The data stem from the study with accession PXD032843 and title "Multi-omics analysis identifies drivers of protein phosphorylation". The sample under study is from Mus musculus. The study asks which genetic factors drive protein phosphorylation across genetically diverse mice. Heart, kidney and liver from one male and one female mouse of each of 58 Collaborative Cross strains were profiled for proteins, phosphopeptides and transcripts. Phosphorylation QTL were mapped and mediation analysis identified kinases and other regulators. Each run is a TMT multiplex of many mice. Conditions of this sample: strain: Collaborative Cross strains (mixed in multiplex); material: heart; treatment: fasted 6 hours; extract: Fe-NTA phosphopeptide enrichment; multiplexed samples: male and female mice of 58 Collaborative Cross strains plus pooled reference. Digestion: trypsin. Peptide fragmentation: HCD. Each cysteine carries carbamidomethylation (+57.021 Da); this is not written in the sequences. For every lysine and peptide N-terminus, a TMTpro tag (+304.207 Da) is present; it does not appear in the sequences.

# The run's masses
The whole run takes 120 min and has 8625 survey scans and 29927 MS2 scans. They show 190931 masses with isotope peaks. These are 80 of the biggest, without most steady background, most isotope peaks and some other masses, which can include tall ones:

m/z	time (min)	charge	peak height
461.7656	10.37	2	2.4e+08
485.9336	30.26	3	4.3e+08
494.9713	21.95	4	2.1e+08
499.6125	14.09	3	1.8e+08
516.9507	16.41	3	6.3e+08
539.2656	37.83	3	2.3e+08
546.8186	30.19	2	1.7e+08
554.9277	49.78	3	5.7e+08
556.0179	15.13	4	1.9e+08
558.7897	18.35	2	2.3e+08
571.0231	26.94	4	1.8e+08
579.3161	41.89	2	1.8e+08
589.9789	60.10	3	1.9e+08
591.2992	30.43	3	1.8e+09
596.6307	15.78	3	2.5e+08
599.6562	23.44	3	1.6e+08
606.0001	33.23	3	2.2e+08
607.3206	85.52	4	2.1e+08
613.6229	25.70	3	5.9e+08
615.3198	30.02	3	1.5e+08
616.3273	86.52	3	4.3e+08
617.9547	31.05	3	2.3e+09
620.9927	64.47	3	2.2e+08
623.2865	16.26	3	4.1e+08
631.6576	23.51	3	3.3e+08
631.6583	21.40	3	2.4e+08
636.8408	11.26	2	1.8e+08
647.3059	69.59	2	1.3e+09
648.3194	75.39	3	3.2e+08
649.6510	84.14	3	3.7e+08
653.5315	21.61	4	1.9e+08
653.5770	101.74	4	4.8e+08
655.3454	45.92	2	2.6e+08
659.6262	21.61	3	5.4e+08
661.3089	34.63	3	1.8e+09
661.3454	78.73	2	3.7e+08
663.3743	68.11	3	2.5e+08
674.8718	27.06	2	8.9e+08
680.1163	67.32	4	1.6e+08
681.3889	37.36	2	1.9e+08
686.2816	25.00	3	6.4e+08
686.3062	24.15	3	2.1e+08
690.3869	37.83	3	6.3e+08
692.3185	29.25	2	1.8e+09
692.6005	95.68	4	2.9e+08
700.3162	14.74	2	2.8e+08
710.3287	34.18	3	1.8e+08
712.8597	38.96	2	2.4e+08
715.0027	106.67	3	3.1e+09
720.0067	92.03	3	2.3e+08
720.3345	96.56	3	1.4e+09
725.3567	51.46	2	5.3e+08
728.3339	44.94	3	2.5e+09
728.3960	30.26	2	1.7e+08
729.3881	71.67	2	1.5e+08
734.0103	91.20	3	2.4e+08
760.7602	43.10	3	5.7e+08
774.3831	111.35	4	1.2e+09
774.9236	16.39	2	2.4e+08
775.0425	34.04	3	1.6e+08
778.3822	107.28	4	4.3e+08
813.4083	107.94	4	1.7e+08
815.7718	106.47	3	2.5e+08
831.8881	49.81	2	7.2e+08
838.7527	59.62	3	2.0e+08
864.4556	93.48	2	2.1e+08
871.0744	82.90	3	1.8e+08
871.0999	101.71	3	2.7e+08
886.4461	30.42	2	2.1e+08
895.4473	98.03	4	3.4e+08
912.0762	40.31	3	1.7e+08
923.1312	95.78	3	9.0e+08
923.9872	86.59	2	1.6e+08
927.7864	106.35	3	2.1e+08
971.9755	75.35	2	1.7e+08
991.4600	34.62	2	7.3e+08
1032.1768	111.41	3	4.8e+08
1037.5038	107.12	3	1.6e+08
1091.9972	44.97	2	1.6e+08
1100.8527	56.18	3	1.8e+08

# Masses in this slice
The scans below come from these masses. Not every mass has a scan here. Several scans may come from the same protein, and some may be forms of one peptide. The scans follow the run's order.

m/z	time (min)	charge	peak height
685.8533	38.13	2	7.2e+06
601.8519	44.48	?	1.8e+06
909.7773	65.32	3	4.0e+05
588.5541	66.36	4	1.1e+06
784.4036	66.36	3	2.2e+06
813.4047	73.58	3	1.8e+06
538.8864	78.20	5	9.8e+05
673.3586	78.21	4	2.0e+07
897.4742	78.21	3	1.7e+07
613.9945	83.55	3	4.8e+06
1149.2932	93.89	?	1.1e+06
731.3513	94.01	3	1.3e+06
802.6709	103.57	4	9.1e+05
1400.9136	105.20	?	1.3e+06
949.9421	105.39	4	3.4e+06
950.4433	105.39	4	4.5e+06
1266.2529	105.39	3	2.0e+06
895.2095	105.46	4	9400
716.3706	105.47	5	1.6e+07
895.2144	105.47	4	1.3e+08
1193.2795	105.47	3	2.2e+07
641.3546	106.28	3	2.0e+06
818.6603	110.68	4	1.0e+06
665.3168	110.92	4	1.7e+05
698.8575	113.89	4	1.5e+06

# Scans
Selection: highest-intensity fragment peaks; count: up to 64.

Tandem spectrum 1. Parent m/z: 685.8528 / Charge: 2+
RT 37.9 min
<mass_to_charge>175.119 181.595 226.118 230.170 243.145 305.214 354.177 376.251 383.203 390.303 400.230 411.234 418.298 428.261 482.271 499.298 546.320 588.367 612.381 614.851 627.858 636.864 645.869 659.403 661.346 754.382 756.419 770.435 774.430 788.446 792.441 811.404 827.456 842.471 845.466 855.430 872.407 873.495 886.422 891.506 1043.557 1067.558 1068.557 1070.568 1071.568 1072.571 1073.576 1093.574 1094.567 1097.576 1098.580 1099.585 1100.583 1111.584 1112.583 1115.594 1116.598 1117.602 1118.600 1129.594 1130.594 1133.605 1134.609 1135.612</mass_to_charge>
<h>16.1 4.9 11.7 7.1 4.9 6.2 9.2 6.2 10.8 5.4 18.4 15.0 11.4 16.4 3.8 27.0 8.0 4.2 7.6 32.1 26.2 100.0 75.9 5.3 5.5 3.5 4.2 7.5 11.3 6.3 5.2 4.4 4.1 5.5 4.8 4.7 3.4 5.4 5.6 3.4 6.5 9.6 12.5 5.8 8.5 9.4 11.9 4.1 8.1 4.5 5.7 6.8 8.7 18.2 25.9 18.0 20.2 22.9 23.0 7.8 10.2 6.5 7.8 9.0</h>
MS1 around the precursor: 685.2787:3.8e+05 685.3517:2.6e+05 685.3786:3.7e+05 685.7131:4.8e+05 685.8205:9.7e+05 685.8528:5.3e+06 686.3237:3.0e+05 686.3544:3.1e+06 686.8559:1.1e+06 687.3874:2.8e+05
Top candidate: GS[Phospho]TELVPGAR
How sure: 85%
Could also be: LT[Phospho]SGEAPGVR, probability 10%
Another sequence also explains some of the peaks.
What each peak is (first sequence): 636.864 precursor-H3PO4(2+); 499.298 y5; 400.230 y4; 175.119 y1; 226.118 int. PGA; 774.430 b5-H3PO4; 383.203 y4-NH3; 612.381 y6; 305.214 tag ion; 842.471 y8; 661.346 b4-H3PO4; 873.495 b6-H3PO4; 482.271 y5-NH3; 872.407 b5

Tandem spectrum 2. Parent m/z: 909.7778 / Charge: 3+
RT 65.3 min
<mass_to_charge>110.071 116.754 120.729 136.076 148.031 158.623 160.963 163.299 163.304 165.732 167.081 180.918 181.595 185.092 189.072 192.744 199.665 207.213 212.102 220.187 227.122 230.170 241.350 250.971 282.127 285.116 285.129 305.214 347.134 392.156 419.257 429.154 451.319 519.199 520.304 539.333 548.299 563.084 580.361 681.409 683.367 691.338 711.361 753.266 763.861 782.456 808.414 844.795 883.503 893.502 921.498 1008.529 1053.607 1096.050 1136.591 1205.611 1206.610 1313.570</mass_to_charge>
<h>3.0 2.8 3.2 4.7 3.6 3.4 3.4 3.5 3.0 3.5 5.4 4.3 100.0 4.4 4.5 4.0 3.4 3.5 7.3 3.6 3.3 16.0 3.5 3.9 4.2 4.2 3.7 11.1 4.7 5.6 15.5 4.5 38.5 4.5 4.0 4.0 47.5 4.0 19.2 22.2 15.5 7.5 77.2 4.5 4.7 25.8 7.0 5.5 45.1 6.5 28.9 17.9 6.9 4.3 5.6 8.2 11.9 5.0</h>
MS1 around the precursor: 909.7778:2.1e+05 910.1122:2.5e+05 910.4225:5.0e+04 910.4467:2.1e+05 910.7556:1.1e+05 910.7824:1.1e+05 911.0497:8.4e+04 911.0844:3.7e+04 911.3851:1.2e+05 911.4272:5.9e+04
Top candidate: NEYPLSQS[Phospho]PNCGITTTEK
How sure: 99%
Could also be: none close
What each peak is: 711.361 b3; 548.299 b2; 883.503 y5; 451.319 y1; 921.498 b5; 782.456 y4; 681.409 y3; 580.361 y2; 1008.529 b6; 683.367 a3; 419.257 b1; 1206.610 b8-H3PO4 M+1; 305.214 tag ion; 1205.611 b8-H3PO4; 212.102 int. PN; 808.414 b4; 1053.607 y7; 893.502 a5; 1136.591 b7; 136.076 immonium Y; 429.154 int. PNCG; 520.304 a2

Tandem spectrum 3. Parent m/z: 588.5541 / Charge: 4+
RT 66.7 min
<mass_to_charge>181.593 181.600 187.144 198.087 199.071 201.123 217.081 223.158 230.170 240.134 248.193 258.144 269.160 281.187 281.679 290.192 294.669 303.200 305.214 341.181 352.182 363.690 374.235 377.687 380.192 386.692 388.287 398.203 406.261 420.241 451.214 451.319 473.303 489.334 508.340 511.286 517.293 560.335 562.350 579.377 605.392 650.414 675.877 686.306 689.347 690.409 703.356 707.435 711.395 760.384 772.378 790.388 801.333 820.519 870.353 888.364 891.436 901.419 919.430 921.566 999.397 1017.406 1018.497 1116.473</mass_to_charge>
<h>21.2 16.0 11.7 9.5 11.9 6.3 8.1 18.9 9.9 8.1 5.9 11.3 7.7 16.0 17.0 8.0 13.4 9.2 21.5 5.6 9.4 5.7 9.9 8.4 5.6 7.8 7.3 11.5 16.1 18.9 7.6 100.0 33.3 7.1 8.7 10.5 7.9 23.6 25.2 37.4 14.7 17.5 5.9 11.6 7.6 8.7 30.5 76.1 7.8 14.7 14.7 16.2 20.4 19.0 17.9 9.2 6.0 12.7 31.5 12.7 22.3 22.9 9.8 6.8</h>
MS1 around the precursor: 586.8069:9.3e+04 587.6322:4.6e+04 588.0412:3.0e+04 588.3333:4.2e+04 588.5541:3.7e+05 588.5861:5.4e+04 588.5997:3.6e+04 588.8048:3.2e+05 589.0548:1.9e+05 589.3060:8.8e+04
Top candidate: S[Phospho]VDDSEVGTGVTIGAQK
How sure: 99%
Could also be: none close
What each peak is: 451.319 y1; 707.435 y4; 579.377 y2; 473.303 b2-H3PO4; 919.430 b6-H3PO4; 703.356 b4-H3PO4; 562.350 y2-NH3; 1017.406 b6; 999.397 b6-H2O; 305.214 tag ion; 801.333 b4; 820.519 y5; 870.353 b5-H2O; 650.414 y3; 281.679 y2-NH3(2+); 790.388 b5-H3PO4; 921.566 y6; 199.071 int. SE-H2O; 686.306 b3; 258.144 int. VGT; 1018.497 b7-H3PO4; 888.364 b5; 690.409 y4-NH3; 240.134 int. VGT-H2O; 217.081 int. SE; 290.192 y2(2+); 1116.473 b7; 201.123 int. VT

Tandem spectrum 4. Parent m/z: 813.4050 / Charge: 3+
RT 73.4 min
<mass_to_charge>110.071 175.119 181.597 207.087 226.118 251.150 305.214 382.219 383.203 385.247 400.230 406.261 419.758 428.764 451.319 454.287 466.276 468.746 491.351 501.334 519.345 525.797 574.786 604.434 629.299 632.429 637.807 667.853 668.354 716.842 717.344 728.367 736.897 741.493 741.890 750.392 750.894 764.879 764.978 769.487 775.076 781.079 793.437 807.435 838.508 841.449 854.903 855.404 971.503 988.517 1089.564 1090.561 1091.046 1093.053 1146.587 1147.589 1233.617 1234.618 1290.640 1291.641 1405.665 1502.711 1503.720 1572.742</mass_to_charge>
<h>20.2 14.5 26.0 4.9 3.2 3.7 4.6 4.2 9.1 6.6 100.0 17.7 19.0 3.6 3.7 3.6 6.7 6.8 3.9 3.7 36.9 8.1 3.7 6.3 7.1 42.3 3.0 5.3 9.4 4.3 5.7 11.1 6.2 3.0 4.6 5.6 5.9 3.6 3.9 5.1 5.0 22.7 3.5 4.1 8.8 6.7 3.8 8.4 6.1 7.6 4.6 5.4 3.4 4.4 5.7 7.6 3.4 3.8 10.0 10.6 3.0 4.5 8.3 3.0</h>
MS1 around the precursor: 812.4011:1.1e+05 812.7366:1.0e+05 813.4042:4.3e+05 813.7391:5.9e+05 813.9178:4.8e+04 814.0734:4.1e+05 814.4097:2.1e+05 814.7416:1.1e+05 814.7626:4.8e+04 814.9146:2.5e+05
Top candidate: TIIHS[Phospho]PDGSGTFIVNDPQR
How sure: 99%
Could also be: none close
What each peak is: 400.230 y3; 632.429 b3; 519.345 b2; 110.071 immonium H; 419.758 b5-H3PO4(2+); 406.261 b1; 175.119 y1; 728.367 y6; 1291.641 y12 M+1; 1290.640 y12; 383.203 y3-NH3; 838.508 b5-H3PO4; 525.797 b7-H3PO4(2+); 988.517 y8; 1147.589 y10 M+1; 629.299 y5; 468.746 b5(2+); 841.449 y7; 385.247 b4(2+); 604.434 a3; 750.894 b12-H3PO4(2+) M+1; 1146.587 y10; 717.344 b11-H2O(2+) M+1; 750.392 b12-H3PO4(2+); 1090.561 y9 M+1; 769.487 b4; 1089.564 y9; 305.214 tag ion; 1502.711 y14; 716.842 b11-H2O(2+); 382.219 y3-H2O; 491.351 a2; 854.903 y16-H3PO4(2+); 1234.618 y11 M+1; 501.334 b2-H2O; 251.150 int. IH; 574.786 b7(2+); 1233.617 y11; 226.118 int. PQ; 741.493 a4; 637.807 b9-H2O(2+); 1405.665 y13

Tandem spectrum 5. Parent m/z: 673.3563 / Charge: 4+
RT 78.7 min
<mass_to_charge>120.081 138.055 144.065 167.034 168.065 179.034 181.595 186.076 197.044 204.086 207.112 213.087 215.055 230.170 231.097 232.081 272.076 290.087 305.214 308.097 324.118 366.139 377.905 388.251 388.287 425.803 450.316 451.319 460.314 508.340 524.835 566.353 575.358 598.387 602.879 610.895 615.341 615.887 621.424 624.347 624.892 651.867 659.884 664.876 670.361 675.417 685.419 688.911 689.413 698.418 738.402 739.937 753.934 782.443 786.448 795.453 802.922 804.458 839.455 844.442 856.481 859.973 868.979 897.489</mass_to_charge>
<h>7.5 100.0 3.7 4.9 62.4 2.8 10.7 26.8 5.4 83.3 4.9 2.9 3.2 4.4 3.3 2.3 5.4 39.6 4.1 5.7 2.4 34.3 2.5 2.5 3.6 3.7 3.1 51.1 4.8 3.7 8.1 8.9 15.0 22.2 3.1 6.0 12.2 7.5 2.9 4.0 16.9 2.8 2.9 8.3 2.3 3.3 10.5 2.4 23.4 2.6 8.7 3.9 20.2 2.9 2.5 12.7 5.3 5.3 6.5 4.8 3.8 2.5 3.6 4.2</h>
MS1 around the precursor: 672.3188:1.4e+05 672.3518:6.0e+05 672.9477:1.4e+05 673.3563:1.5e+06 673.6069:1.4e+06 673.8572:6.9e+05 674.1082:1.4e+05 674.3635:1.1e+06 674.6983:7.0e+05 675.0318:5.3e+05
Top candidate: KLS[Phospho]ETVEETEGNSFK
How sure: 99%
Could also be: none close
What each peak is: 451.319 y1; 689.413 b7-H3PO4(2+); 598.387 y2; 753.934 b8-H3PO4(2+); 624.892 b6-H3PO4(2+); 575.358 b5-H3PO4(2+); 615.341 b5-H2O(2+); 685.419 y3; 738.402 b7(2+); 664.876 b6-H2O(2+); 524.835 b4-H3PO4(2+); 120.081 immonium F; 839.455 y5-NH3; 802.922 b8(2+); 804.458 b9-H3PO4(2+); 844.442 b9-H2O(2+); 460.314 b3-H3PO4(2+); 897.489 b11-H3PO4(2+); 305.214 tag ion; 624.347 b5(2+); 856.481 y5; 425.803 b2(2+); 868.979 b10-H3PO4(2+)

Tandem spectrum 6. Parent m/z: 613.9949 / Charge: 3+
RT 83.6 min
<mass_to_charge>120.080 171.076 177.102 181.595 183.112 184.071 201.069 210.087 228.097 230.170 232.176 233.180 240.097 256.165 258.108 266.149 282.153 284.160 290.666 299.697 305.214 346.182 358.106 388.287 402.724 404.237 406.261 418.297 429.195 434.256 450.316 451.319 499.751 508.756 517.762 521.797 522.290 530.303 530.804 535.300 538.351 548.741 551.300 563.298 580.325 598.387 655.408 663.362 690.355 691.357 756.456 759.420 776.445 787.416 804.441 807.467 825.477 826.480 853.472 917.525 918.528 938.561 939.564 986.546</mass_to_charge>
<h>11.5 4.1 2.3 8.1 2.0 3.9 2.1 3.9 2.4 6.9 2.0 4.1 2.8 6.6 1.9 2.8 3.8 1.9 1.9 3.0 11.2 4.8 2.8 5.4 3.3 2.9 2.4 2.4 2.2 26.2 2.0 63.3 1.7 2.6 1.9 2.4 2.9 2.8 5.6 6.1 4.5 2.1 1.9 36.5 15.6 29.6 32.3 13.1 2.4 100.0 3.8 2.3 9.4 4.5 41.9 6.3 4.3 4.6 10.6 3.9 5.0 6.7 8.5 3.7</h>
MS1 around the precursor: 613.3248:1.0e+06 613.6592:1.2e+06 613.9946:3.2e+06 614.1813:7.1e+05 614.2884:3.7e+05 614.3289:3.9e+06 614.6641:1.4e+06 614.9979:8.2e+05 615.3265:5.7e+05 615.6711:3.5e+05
Top candidate: EEQLLS[Phospho]TGFK
How sure: 98%
Could also be: none close
What each peak is: 691.357 b3; 451.319 y1; 804.441 b4; 563.298 b2; 655.408 y3; 598.387 y2; 434.256 b1; 663.362 a3; 120.080 immonium F; 305.214 tag ion; 776.445 a4; 938.561 y6-H3PO4; 535.300 a2; 826.480 y5-H3PO4 M+1; 787.416 b4-NH3; 825.477 y5-H3PO4; 917.525 b5; 756.456 y4; 986.546 b6-H3PO4; 299.697 y2(2+); 240.097 int. EQ-H2O; 406.261 a1; 258.108 int. EQ

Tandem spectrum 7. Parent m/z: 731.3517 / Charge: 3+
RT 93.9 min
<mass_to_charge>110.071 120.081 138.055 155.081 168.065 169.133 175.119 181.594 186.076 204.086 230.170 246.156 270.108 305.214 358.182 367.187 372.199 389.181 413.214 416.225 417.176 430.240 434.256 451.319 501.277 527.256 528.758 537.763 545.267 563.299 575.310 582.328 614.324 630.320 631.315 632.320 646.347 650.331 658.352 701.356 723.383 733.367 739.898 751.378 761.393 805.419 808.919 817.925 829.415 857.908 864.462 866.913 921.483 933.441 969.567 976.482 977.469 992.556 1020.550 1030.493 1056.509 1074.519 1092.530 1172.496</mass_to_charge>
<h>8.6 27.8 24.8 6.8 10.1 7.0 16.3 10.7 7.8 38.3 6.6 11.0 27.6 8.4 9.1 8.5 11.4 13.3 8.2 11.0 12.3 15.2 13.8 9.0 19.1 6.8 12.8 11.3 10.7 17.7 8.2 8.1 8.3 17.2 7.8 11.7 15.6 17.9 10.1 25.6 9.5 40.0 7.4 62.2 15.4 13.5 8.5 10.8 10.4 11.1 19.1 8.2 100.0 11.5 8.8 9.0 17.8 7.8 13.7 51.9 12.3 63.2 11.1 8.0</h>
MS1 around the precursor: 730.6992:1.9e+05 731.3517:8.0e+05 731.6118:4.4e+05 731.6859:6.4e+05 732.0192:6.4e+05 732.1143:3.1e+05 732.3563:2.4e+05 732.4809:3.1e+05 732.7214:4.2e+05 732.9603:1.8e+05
Top candidate: EESTLGVPGDFLETS[Phospho]AR
How sure: 55%
Could also be: EESTLGVPGDFLET[Phospho]SAR, probability 40%
The fragments leave the site open.
What each peak is (first sequence): 921.483 b6; 1074.519 y10-H3PO4; 751.378 b4; 733.367 b4-H2O; 120.081 immonium F; 270.108 int. PGD; 864.462 b5; 650.331 b3; 977.469 y9-H3PO4; 563.299 b2; 175.119 y1; 434.256 b1; 1020.550 b7; 805.419 y7-H3PO4; 417.176 int. PGDF; 632.320 b3-H2O; 537.763 y10-H3PO4(2+); 416.225 y4-H3PO4; 246.156 y2; 545.267 y5-H3PO4; 658.352 y6-H3PO4; 723.383 a4; 305.214 tag ion; 1172.496 y10; 992.556 a7; 155.081 int. PG

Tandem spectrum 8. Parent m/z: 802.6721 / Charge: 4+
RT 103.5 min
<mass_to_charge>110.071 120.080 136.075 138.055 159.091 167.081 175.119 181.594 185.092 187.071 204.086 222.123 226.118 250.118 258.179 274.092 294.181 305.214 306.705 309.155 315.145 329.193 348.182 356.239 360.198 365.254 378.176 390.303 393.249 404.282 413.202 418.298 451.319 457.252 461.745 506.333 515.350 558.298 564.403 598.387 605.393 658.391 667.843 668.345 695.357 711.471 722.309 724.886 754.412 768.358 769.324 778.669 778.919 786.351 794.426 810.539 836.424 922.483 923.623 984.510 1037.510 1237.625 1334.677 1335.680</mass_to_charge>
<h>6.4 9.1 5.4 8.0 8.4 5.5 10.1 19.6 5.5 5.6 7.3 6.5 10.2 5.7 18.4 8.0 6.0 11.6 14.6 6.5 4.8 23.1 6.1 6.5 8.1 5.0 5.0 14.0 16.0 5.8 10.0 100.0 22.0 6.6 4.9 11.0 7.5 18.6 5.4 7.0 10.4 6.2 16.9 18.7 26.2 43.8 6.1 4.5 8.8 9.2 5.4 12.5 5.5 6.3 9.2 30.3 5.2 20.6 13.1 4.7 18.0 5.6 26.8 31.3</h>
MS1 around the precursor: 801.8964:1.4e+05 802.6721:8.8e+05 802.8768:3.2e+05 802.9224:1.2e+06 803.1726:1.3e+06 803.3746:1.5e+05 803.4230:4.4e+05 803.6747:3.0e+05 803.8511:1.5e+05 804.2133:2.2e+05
Top candidate: LPPVVLST[Phospho]PQGTGELPSIDGAVHTQPGR
How sure: 65%
Could also be: LPPVVLS[Phospho]TPQGTGELPSIDGAVHTQPGR, probability 20%; LPPVVLSTPQGT[Phospho]GELPSIDGAVHTQPGR, probability 10%
The fragments leave the site open.
What each peak is (first sequence): 418.298 b1; 711.471 b4; 1335.680 y13 M+1; 810.539 b5; 1334.677 y13; 695.357 y6; 329.193 y3; 922.483 y9; 668.345 y13(2+) M+1; 558.298 y5; 1037.510 y10; 667.843 y13(2+); 393.249 int. PPVV; 390.303 a1; 923.623 b6; 305.214 tag ion; 506.333 int. PPVVL; 226.118 int. PQ; 175.119 y1; 413.202 int. PSID; 794.426 y7; 515.350 b2; 457.252 y4; 110.071 immonium H; 348.182 y6(2+); 294.181 int. PPV; 1237.625 y12; 187.071 int. GE; 185.092 int. PS; 167.081 int. PS-H2O; 461.745 y9(2+)

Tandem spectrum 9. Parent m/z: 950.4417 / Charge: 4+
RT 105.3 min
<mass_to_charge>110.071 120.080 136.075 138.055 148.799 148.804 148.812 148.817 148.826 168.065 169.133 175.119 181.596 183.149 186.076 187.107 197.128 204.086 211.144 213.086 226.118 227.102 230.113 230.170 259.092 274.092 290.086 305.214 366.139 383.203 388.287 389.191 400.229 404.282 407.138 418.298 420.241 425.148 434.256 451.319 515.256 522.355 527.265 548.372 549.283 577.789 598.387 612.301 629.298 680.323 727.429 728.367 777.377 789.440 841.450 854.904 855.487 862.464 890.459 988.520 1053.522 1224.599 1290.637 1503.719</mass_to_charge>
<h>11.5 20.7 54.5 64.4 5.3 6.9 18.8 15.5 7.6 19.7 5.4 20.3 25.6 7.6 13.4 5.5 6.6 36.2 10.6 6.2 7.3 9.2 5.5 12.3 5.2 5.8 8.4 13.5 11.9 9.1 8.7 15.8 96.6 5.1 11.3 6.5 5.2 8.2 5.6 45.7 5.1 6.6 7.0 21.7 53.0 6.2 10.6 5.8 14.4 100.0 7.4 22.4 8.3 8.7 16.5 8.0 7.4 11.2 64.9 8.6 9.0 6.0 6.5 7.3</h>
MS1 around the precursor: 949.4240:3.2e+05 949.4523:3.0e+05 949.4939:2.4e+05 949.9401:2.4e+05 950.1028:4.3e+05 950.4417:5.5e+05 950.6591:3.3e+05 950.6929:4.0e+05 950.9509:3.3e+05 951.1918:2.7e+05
Top candidate: EDMPLYTSVCYTIIHS[Phospho]PDGSGTFIVNDPQR at M+2
How sure: 70%
Could also be: EDMPLYTS[Phospho]VCYTIIHSPDGSGTFIVNDPQR at M+2, probability 15%
The fragments leave the site open.
What each peak is (first sequence): 680.323 b3; 400.229 y3; 890.459 b5; 136.075 immonium Y; 549.283 b2; 728.367 y6; 120.080 immonium F; 175.119 y1; 841.450 y7; 629.298 y5; 305.214 tag ion; 110.071 immonium H; 407.138 int. CYT-H2O; 862.464 a5; 211.144 int. PL; 383.203 y3-NH3; 1053.522 b6; 988.520 y8; 777.377 b4; 425.148 int. CYT; 854.904 y16-H3PO4(2+); 183.149 int. PL-CO; 226.118 int. PQ; 1290.637 y12; 213.086 int. PD; 434.256 b1; 187.107 int. SV; 515.256 y4

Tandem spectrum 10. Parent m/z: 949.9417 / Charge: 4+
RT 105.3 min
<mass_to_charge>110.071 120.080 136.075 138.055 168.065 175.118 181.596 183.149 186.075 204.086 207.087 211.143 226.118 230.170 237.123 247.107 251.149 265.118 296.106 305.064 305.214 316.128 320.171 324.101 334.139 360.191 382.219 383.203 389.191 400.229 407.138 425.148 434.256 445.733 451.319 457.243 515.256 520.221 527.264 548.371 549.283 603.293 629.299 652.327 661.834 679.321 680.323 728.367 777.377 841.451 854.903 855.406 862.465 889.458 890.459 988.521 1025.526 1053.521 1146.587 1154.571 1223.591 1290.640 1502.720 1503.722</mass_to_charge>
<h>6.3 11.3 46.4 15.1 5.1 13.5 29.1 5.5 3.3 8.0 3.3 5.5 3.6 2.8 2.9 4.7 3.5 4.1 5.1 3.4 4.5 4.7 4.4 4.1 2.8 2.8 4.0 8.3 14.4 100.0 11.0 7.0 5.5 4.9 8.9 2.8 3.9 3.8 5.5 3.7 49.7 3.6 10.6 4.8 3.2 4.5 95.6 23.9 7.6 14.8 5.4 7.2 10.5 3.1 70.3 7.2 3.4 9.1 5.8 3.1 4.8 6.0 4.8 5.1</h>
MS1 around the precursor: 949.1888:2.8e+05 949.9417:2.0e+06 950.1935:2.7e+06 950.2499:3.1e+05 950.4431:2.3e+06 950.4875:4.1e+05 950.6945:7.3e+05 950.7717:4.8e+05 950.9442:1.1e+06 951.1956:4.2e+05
Against scan 4, the neutral mass is about 1358.54 Da heavier. The peaks in common include scan 4's y3, y5, y6, y7, y8, y10, y12 and y14.
Top candidate: EDMPLYTSVCYTIIHS[Phospho]PDGSGTFIVNDPQR
How sure: 85%
Could also be: EDMPLYTS[Phospho]VCYTIIHSPDGSGTFIVNDPQR, probability 10%
The fragments leave the site open.
What each peak is (first sequence): 400.229 y3; 680.323 b3; 890.459 b5; 549.283 b2; 136.075 immonium Y; 728.367 y6; 841.451 y7; 175.118 y1; 120.080 immonium F; 407.138 int. CYT-H2O; 629.299 y5; 862.465 a5; 1053.521 b6; 383.203 y3-NH3; 777.377 b4; 855.406 y16-H3PO4(2+) M+1; 988.521 y8; 425.148 int. CYT; 110.071 immonium H; 1290.640 y12; 1146.587 y10; 434.256 b1; 183.149 int. PL-CO; 211.143 int. PL; 854.903 y16-H3PO4(2+); 296.106 int. CY-CO; 1503.722 y14 M+1; 1223.591 b8-H2O; 1502.720 y14; 652.327 a3; 247.107 int. YT-H2O; 305.214 tag ion; 324.101 int. CY; 265.118 int. YT; 382.219 y3-H2O; 515.256 y4; 226.118 int. PQ; 251.149 int. IH; 305.064 int. HS[Phospho]; 1025.526 a6; 1154.571 b7; 237.123 int. YT-CO

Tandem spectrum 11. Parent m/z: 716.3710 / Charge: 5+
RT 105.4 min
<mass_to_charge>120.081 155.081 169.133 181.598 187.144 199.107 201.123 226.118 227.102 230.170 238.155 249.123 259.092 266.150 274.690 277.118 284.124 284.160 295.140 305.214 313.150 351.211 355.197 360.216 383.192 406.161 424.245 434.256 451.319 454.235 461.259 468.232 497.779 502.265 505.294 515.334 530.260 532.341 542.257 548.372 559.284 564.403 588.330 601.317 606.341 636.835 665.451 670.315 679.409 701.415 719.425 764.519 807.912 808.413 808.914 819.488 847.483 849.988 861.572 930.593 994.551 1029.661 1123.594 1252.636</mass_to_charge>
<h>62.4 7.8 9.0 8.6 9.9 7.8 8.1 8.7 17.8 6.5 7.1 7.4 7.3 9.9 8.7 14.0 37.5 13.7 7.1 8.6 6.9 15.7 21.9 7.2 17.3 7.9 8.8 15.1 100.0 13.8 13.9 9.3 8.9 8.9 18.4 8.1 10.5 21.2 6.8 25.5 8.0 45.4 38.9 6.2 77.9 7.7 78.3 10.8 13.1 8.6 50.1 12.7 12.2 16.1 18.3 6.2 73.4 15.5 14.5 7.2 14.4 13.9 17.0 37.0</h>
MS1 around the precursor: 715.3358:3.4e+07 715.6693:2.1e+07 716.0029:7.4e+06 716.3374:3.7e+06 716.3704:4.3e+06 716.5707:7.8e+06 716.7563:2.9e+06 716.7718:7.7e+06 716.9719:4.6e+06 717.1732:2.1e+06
Top candidate: EATLQFEEPEGVFPGASSAAQVS[Phospho]PVTIK
How sure: 99%
Could also be: none close
What each peak is: 451.319 y1; 665.451 y3; 606.341 b3; 847.483 b5; 120.081 immonium F; 719.425 b4; 564.403 y2; 588.330 b3-H2O; 284.124 int. PEG; 1252.636 b8; 505.294 b2; 227.102 int. EP; 383.192 int. PEGV; 1123.594 b7; 849.988 y15-H3PO4(2+); 434.256 b1; 861.572 y5; 994.551 b6; 277.118 int. FE; 1029.661 y7-H3PO4; 764.519 y4; 530.260 int. PEGVF; 226.118 int. PGA; 701.415 b4-H2O; 305.214 tag ion; 515.334 y7-H3PO4(2+); 201.123 int. VT; 406.161 int. FEE; 199.107 int. EP-CO; 155.081 int. PG; 249.123 int. FE-CO; 259.092 int. EE; 930.593 y6-H3PO4; 313.150 int. PGAS; 819.488 a5

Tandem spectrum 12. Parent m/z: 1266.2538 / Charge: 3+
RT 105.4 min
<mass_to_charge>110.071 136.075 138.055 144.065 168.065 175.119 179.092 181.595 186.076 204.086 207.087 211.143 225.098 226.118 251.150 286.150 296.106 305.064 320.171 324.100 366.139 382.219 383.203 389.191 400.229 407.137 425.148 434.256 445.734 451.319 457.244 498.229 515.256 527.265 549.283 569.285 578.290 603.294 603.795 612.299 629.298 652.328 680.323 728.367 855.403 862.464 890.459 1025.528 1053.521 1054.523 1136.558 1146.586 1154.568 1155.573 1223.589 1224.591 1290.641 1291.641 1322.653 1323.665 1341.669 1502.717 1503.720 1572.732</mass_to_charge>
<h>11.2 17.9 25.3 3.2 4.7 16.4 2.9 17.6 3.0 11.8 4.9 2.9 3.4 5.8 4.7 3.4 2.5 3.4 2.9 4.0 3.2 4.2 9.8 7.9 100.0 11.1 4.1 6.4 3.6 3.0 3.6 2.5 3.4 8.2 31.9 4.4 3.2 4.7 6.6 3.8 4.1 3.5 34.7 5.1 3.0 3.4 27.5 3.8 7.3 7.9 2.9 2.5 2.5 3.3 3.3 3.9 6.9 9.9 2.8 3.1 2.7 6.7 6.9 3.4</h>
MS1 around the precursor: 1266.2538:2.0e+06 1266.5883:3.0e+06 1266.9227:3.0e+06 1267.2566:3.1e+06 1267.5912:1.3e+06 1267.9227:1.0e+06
Top candidate: EDMPLYTS[Phospho]VCYTIIHSPDGSGTFIVNDPQR
How sure: 45%
Could also be: EDMPLYTSVCYTIIHS[Phospho]PDGSGTFIVNDPQR, probability 35%; EDMPLYTSVCY[Phospho]TIIHSPDGSGTFIVNDPQR, probability 5%; EDMPLYTSVCYT[Phospho]IIHSPDGSGTFIVNDPQR, probability 5%
The fragments leave the site open.
What each peak is (first sequence): 400.229 y3; 680.323 b3; 549.283 b2; 890.459 b5; 136.075 immonium Y; 175.119 y1; 110.071 immonium H; 407.137 int. CYT-H2O; 1291.641 y12 M+1; 383.203 y3-NH3; 1054.523 b6 M+1; 1053.521 b6; 1290.641 y12; 1503.720 y14 M+1; 1502.717 y14; 434.256 b1; 226.118 int. PQ; 728.367 y6; 207.087 int. HS-H2O; 251.150 int. IH; 382.219 y3-H2O; 629.298 y5; 425.148 int. CYT; 324.100 int. CY; 1224.591 b8-H3PO4 M+1; 1025.528 a6; 652.328 a3; 286.150 y2-NH3; 862.464 a5; 515.256 y4; 225.098 int. HS; 1572.732 y15-NH3; 1155.573 b7 M+1; 1223.589 b8-H3PO4; 1323.665 b9-H3PO4 M+1; 855.403 y16-NH3(2+); 211.143 int. PL; 1136.558 b7-H2O; 1322.653 b9-H3PO4; 1146.586 y10; 498.229 y4-NH3; 1154.568 b7; 296.106 int. CY-CO

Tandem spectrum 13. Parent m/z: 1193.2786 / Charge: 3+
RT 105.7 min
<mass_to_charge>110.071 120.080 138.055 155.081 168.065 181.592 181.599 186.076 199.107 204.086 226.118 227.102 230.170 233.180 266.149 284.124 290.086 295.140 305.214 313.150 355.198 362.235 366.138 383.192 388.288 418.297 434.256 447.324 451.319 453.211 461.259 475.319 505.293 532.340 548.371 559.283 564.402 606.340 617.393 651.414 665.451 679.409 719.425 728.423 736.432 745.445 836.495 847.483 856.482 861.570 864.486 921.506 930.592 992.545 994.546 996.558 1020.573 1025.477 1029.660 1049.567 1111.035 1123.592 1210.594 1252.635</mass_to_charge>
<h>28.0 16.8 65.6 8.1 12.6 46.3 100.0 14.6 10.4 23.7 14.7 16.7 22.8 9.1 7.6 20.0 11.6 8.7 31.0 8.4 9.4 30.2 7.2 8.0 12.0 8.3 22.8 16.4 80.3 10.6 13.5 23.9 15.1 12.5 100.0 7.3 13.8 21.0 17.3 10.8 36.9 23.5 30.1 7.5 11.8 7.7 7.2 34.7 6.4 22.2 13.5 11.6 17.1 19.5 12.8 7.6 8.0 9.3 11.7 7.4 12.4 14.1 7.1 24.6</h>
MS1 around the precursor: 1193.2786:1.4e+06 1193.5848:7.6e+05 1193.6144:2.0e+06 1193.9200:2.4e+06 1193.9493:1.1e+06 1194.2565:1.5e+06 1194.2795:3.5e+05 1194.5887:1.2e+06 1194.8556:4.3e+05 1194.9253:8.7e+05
The same neutral mass as scan 11, at another charge and at about the same time. The peaks in common include scan 11's b5, b6, b7, b8, y1, y2, y3 and y5.
Top candidate: EATLQFEEPEGVFPGASSAAQVS[Phospho]PVTIK
How sure: 99%
Could also be: none close
What each peak is: 451.319 y1; 665.451 y3; 847.483 b5; 305.214 tag ion; 719.425 b4; 1252.635 b8; 434.256 b1; 861.570 y5; 606.340 b3; 284.124 int. PEG; 930.592 y6-H3PO4; 120.080 immonium F; 505.293 b2; 226.118 int. PGA; 1123.592 b7; 564.402 y2; 994.546 b6; 1029.660 y7-H3PO4; 313.150 int. PGAS; 383.192 int. PEGV

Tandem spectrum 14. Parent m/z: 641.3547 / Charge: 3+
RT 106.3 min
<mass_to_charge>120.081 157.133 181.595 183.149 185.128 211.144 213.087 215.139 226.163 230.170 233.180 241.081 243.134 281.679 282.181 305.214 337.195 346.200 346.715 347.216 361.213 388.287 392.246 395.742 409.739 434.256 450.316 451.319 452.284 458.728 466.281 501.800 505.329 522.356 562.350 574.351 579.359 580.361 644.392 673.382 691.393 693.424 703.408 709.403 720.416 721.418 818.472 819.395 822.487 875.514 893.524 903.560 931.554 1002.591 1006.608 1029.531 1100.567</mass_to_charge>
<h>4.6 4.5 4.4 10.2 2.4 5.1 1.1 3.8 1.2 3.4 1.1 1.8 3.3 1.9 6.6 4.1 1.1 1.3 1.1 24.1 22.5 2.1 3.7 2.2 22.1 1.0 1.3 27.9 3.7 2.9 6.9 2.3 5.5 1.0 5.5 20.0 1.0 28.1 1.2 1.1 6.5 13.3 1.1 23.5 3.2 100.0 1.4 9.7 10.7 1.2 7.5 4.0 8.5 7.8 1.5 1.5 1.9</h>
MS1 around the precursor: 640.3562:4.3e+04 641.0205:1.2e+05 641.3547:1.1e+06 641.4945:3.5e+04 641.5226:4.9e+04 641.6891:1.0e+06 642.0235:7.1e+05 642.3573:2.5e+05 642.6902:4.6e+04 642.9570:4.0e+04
Top candidate: SLS[Phospho]FPLALEEK
How sure: 99%
Could also be: none close
What each peak is: 721.418 b4-H3PO4; 580.361 y2; 451.319 y1; 709.403 y3; 574.351 b3-H3PO4; 822.487 y4; 183.149 int. PL-CO; 819.395 b4; 931.554 b6-H3PO4; 1002.591 b7-H3PO4; 893.524 y5; 282.181 int. PLA; 691.393 y3-H2O; 505.329 b2; 562.350 y2-H2O; 211.144 int. PL; 120.081 immonium F; 157.133 int. LA-CO; 305.214 tag ion; 215.139 int. LE-CO; 392.246 b1; 243.134 int. LE; 185.128 int. LA; 281.679 y2-H2O(2+); 1100.567 b7; 1006.608 y6; 1029.531 b6; 818.472 b5-H3PO4; 346.200 y3-H2O(2+); 226.163 y1(2+); 875.514 y5-H2O

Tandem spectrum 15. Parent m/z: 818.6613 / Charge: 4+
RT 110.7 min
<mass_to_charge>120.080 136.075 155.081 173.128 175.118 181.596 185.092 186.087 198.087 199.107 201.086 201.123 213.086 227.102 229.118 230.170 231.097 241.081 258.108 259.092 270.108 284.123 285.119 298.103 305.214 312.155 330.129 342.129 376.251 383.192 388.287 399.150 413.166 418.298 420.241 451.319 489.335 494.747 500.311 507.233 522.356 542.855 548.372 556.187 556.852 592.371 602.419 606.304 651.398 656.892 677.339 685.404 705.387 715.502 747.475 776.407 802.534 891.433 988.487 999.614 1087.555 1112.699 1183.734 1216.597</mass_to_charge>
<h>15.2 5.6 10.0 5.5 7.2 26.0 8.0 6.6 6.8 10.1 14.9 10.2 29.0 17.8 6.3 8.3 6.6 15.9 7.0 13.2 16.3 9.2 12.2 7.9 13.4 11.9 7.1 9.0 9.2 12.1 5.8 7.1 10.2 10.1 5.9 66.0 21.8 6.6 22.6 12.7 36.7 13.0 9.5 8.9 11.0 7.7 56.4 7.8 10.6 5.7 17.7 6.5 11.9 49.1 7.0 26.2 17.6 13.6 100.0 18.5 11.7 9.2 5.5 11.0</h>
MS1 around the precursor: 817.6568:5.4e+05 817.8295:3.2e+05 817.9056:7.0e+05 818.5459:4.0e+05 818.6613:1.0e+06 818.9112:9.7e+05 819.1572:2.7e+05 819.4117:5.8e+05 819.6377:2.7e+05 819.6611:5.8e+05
Top candidate: ALLLSQS[Phospho]LAEGCVESLEVPDVAVSNMR
How sure: 90%
Could also be: ALLLS[Phospho]QSLAEGCVESLEVPDVAVSNMR, probability 5%
The fragments leave the site open.
What each peak is (first sequence): 988.487 y9; 602.419 b3; 715.502 b4; 213.086 int. PD; 776.407 y7; 489.335 b2; 999.614 b7-H3PO4; 677.339 y6; 802.534 b5; 201.086 int. AE; 891.433 y8; 305.214 tag ion; 507.233 y4; 383.192 int. PDVA; 312.155 int. VPD; 1087.555 y10; 1216.597 y11; 201.123 int. LS; 376.251 b1; 1112.699 b8-H3PO4; 185.092 int. PD-CO; 606.304 y5; 175.118 y1; 258.108 int. AEG; 494.747 y9(2+); 229.118 int. VE; 1183.734 b9-H3PO4; 173.128 int. LS-CO

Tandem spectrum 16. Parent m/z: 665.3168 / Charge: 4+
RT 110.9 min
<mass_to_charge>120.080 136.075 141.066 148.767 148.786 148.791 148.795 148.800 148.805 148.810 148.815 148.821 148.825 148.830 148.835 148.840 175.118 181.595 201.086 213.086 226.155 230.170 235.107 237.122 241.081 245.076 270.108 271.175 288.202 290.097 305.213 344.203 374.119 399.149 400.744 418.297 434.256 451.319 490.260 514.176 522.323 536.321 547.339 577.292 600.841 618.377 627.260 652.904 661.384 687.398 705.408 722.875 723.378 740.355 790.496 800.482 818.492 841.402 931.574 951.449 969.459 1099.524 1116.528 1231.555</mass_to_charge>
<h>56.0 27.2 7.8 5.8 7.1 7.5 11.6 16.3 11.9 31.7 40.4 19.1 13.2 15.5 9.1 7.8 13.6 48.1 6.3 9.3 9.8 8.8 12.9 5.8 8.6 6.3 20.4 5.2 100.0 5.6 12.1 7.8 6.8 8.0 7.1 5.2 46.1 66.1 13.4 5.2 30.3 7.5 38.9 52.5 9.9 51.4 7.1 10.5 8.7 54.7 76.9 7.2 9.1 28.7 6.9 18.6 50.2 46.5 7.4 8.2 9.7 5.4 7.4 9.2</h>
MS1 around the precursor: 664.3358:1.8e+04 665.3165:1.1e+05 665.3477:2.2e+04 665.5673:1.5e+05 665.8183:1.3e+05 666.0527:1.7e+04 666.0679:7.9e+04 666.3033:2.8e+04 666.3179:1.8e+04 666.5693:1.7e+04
Top candidate: EIASLLS[Phospho]AEEDFQTYSSDLR
How sure: 99%
Could also be: none close
What each peak is: 288.202 y2; 705.408 b4; 120.080 immonium F; 687.398 b4-H2O; 577.292 y5; 618.377 b3; 818.492 b5; 841.402 y7; 434.256 b1; 547.339 b2; 740.355 y6; 136.075 immonium Y; 800.482 b5-H2O; 175.118 y1; 490.260 y4; 305.213 tag ion; 969.459 y8; 1231.555 y10; 951.449 y8-H2O; 1116.528 y9; 931.574 b6; 790.496 a5; 374.119 int. EED; 201.086 int. AE; 245.076 int. ED; 237.122 y4-NH3(2+); 290.097 int. SSD; 271.175 y2-NH3

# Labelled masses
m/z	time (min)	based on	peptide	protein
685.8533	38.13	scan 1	GS[Phospho]TELVPGAR	Ttn
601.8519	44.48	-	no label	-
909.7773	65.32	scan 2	NEYPLSQS[Phospho]PNCGITTTEK	Ttn
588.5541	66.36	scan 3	S[Phospho]VDDSEVGTGVTIGAQK	Ttn
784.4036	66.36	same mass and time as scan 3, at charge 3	S[Phospho]VDDSEVGTGVTIGAQK	Ttn
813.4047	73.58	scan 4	TIIHS[Phospho]PDGSGTFIVNDPQR	Ttn
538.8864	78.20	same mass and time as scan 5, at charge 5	KLS[Phospho]ETVEETEGNSFK	Ttn
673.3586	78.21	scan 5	KLS[Phospho]ETVEETEGNSFK	Ttn
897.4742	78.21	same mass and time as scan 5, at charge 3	KLS[Phospho]ETVEETEGNSFK	Ttn
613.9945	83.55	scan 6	EEQLLS[Phospho]TGFK	Ttn
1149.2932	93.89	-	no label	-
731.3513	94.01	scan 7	EESTLGVPGDFLETS[Phospho]AR (site uncertain)	Ttn
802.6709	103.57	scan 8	LPPVVLST[Phospho]PQGTGELPSIDGAVHTQPGR (site uncertain)	Ttn
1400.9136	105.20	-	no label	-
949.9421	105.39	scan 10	EDMPLYTSVCYTIIHS[Phospho]PDGSGTFIVNDPQR (site uncertain)	Ttn
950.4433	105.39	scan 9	EDMPLYTSVCYTIIHS[Phospho]PDGSGTFIVNDPQR at M+2 (site uncertain)	Ttn
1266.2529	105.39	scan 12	EDMPLYTS[Phospho]VCYTIIHSPDGSGTFIVNDPQR (site uncertain)	Ttn
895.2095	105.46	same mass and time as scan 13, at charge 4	EATLQFEEPEGVFPGASSAAQVS[Phospho]PVTIK	Ttn
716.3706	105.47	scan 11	EATLQFEEPEGVFPGASSAAQVS[Phospho]PVTIK	Ttn
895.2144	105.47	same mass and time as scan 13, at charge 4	EATLQFEEPEGVFPGASSAAQVS[Phospho]PVTIK	Ttn
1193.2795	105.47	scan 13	EATLQFEEPEGVFPGASSAAQVS[Phospho]PVTIK	Ttn
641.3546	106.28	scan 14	SLS[Phospho]FPLALEEK	Ttn
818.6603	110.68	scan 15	ALLLSQS[Phospho]LAEGCVESLEVPDVAVSNMR (site uncertain)	Ttn
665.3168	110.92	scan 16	EIASLLS[Phospho]AEEDFQTYSSDLR	Ttn
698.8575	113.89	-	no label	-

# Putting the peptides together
- Scans 1, 2, 3, 4, 5, 6, 7, 8, 9, 10, 11, 12, 13, 14, 15 and 16: 13 peptides of Titin (Ttn, A2ASS6). These scans cover residues 3281-3290, 3460-3479, 3661-3690, 3729-3745, 3784-3828, 3848-3875, 3925-3951, 3991-4001, 7851-7868, 8699-8708 and 9142-9156 of its 35213 residues.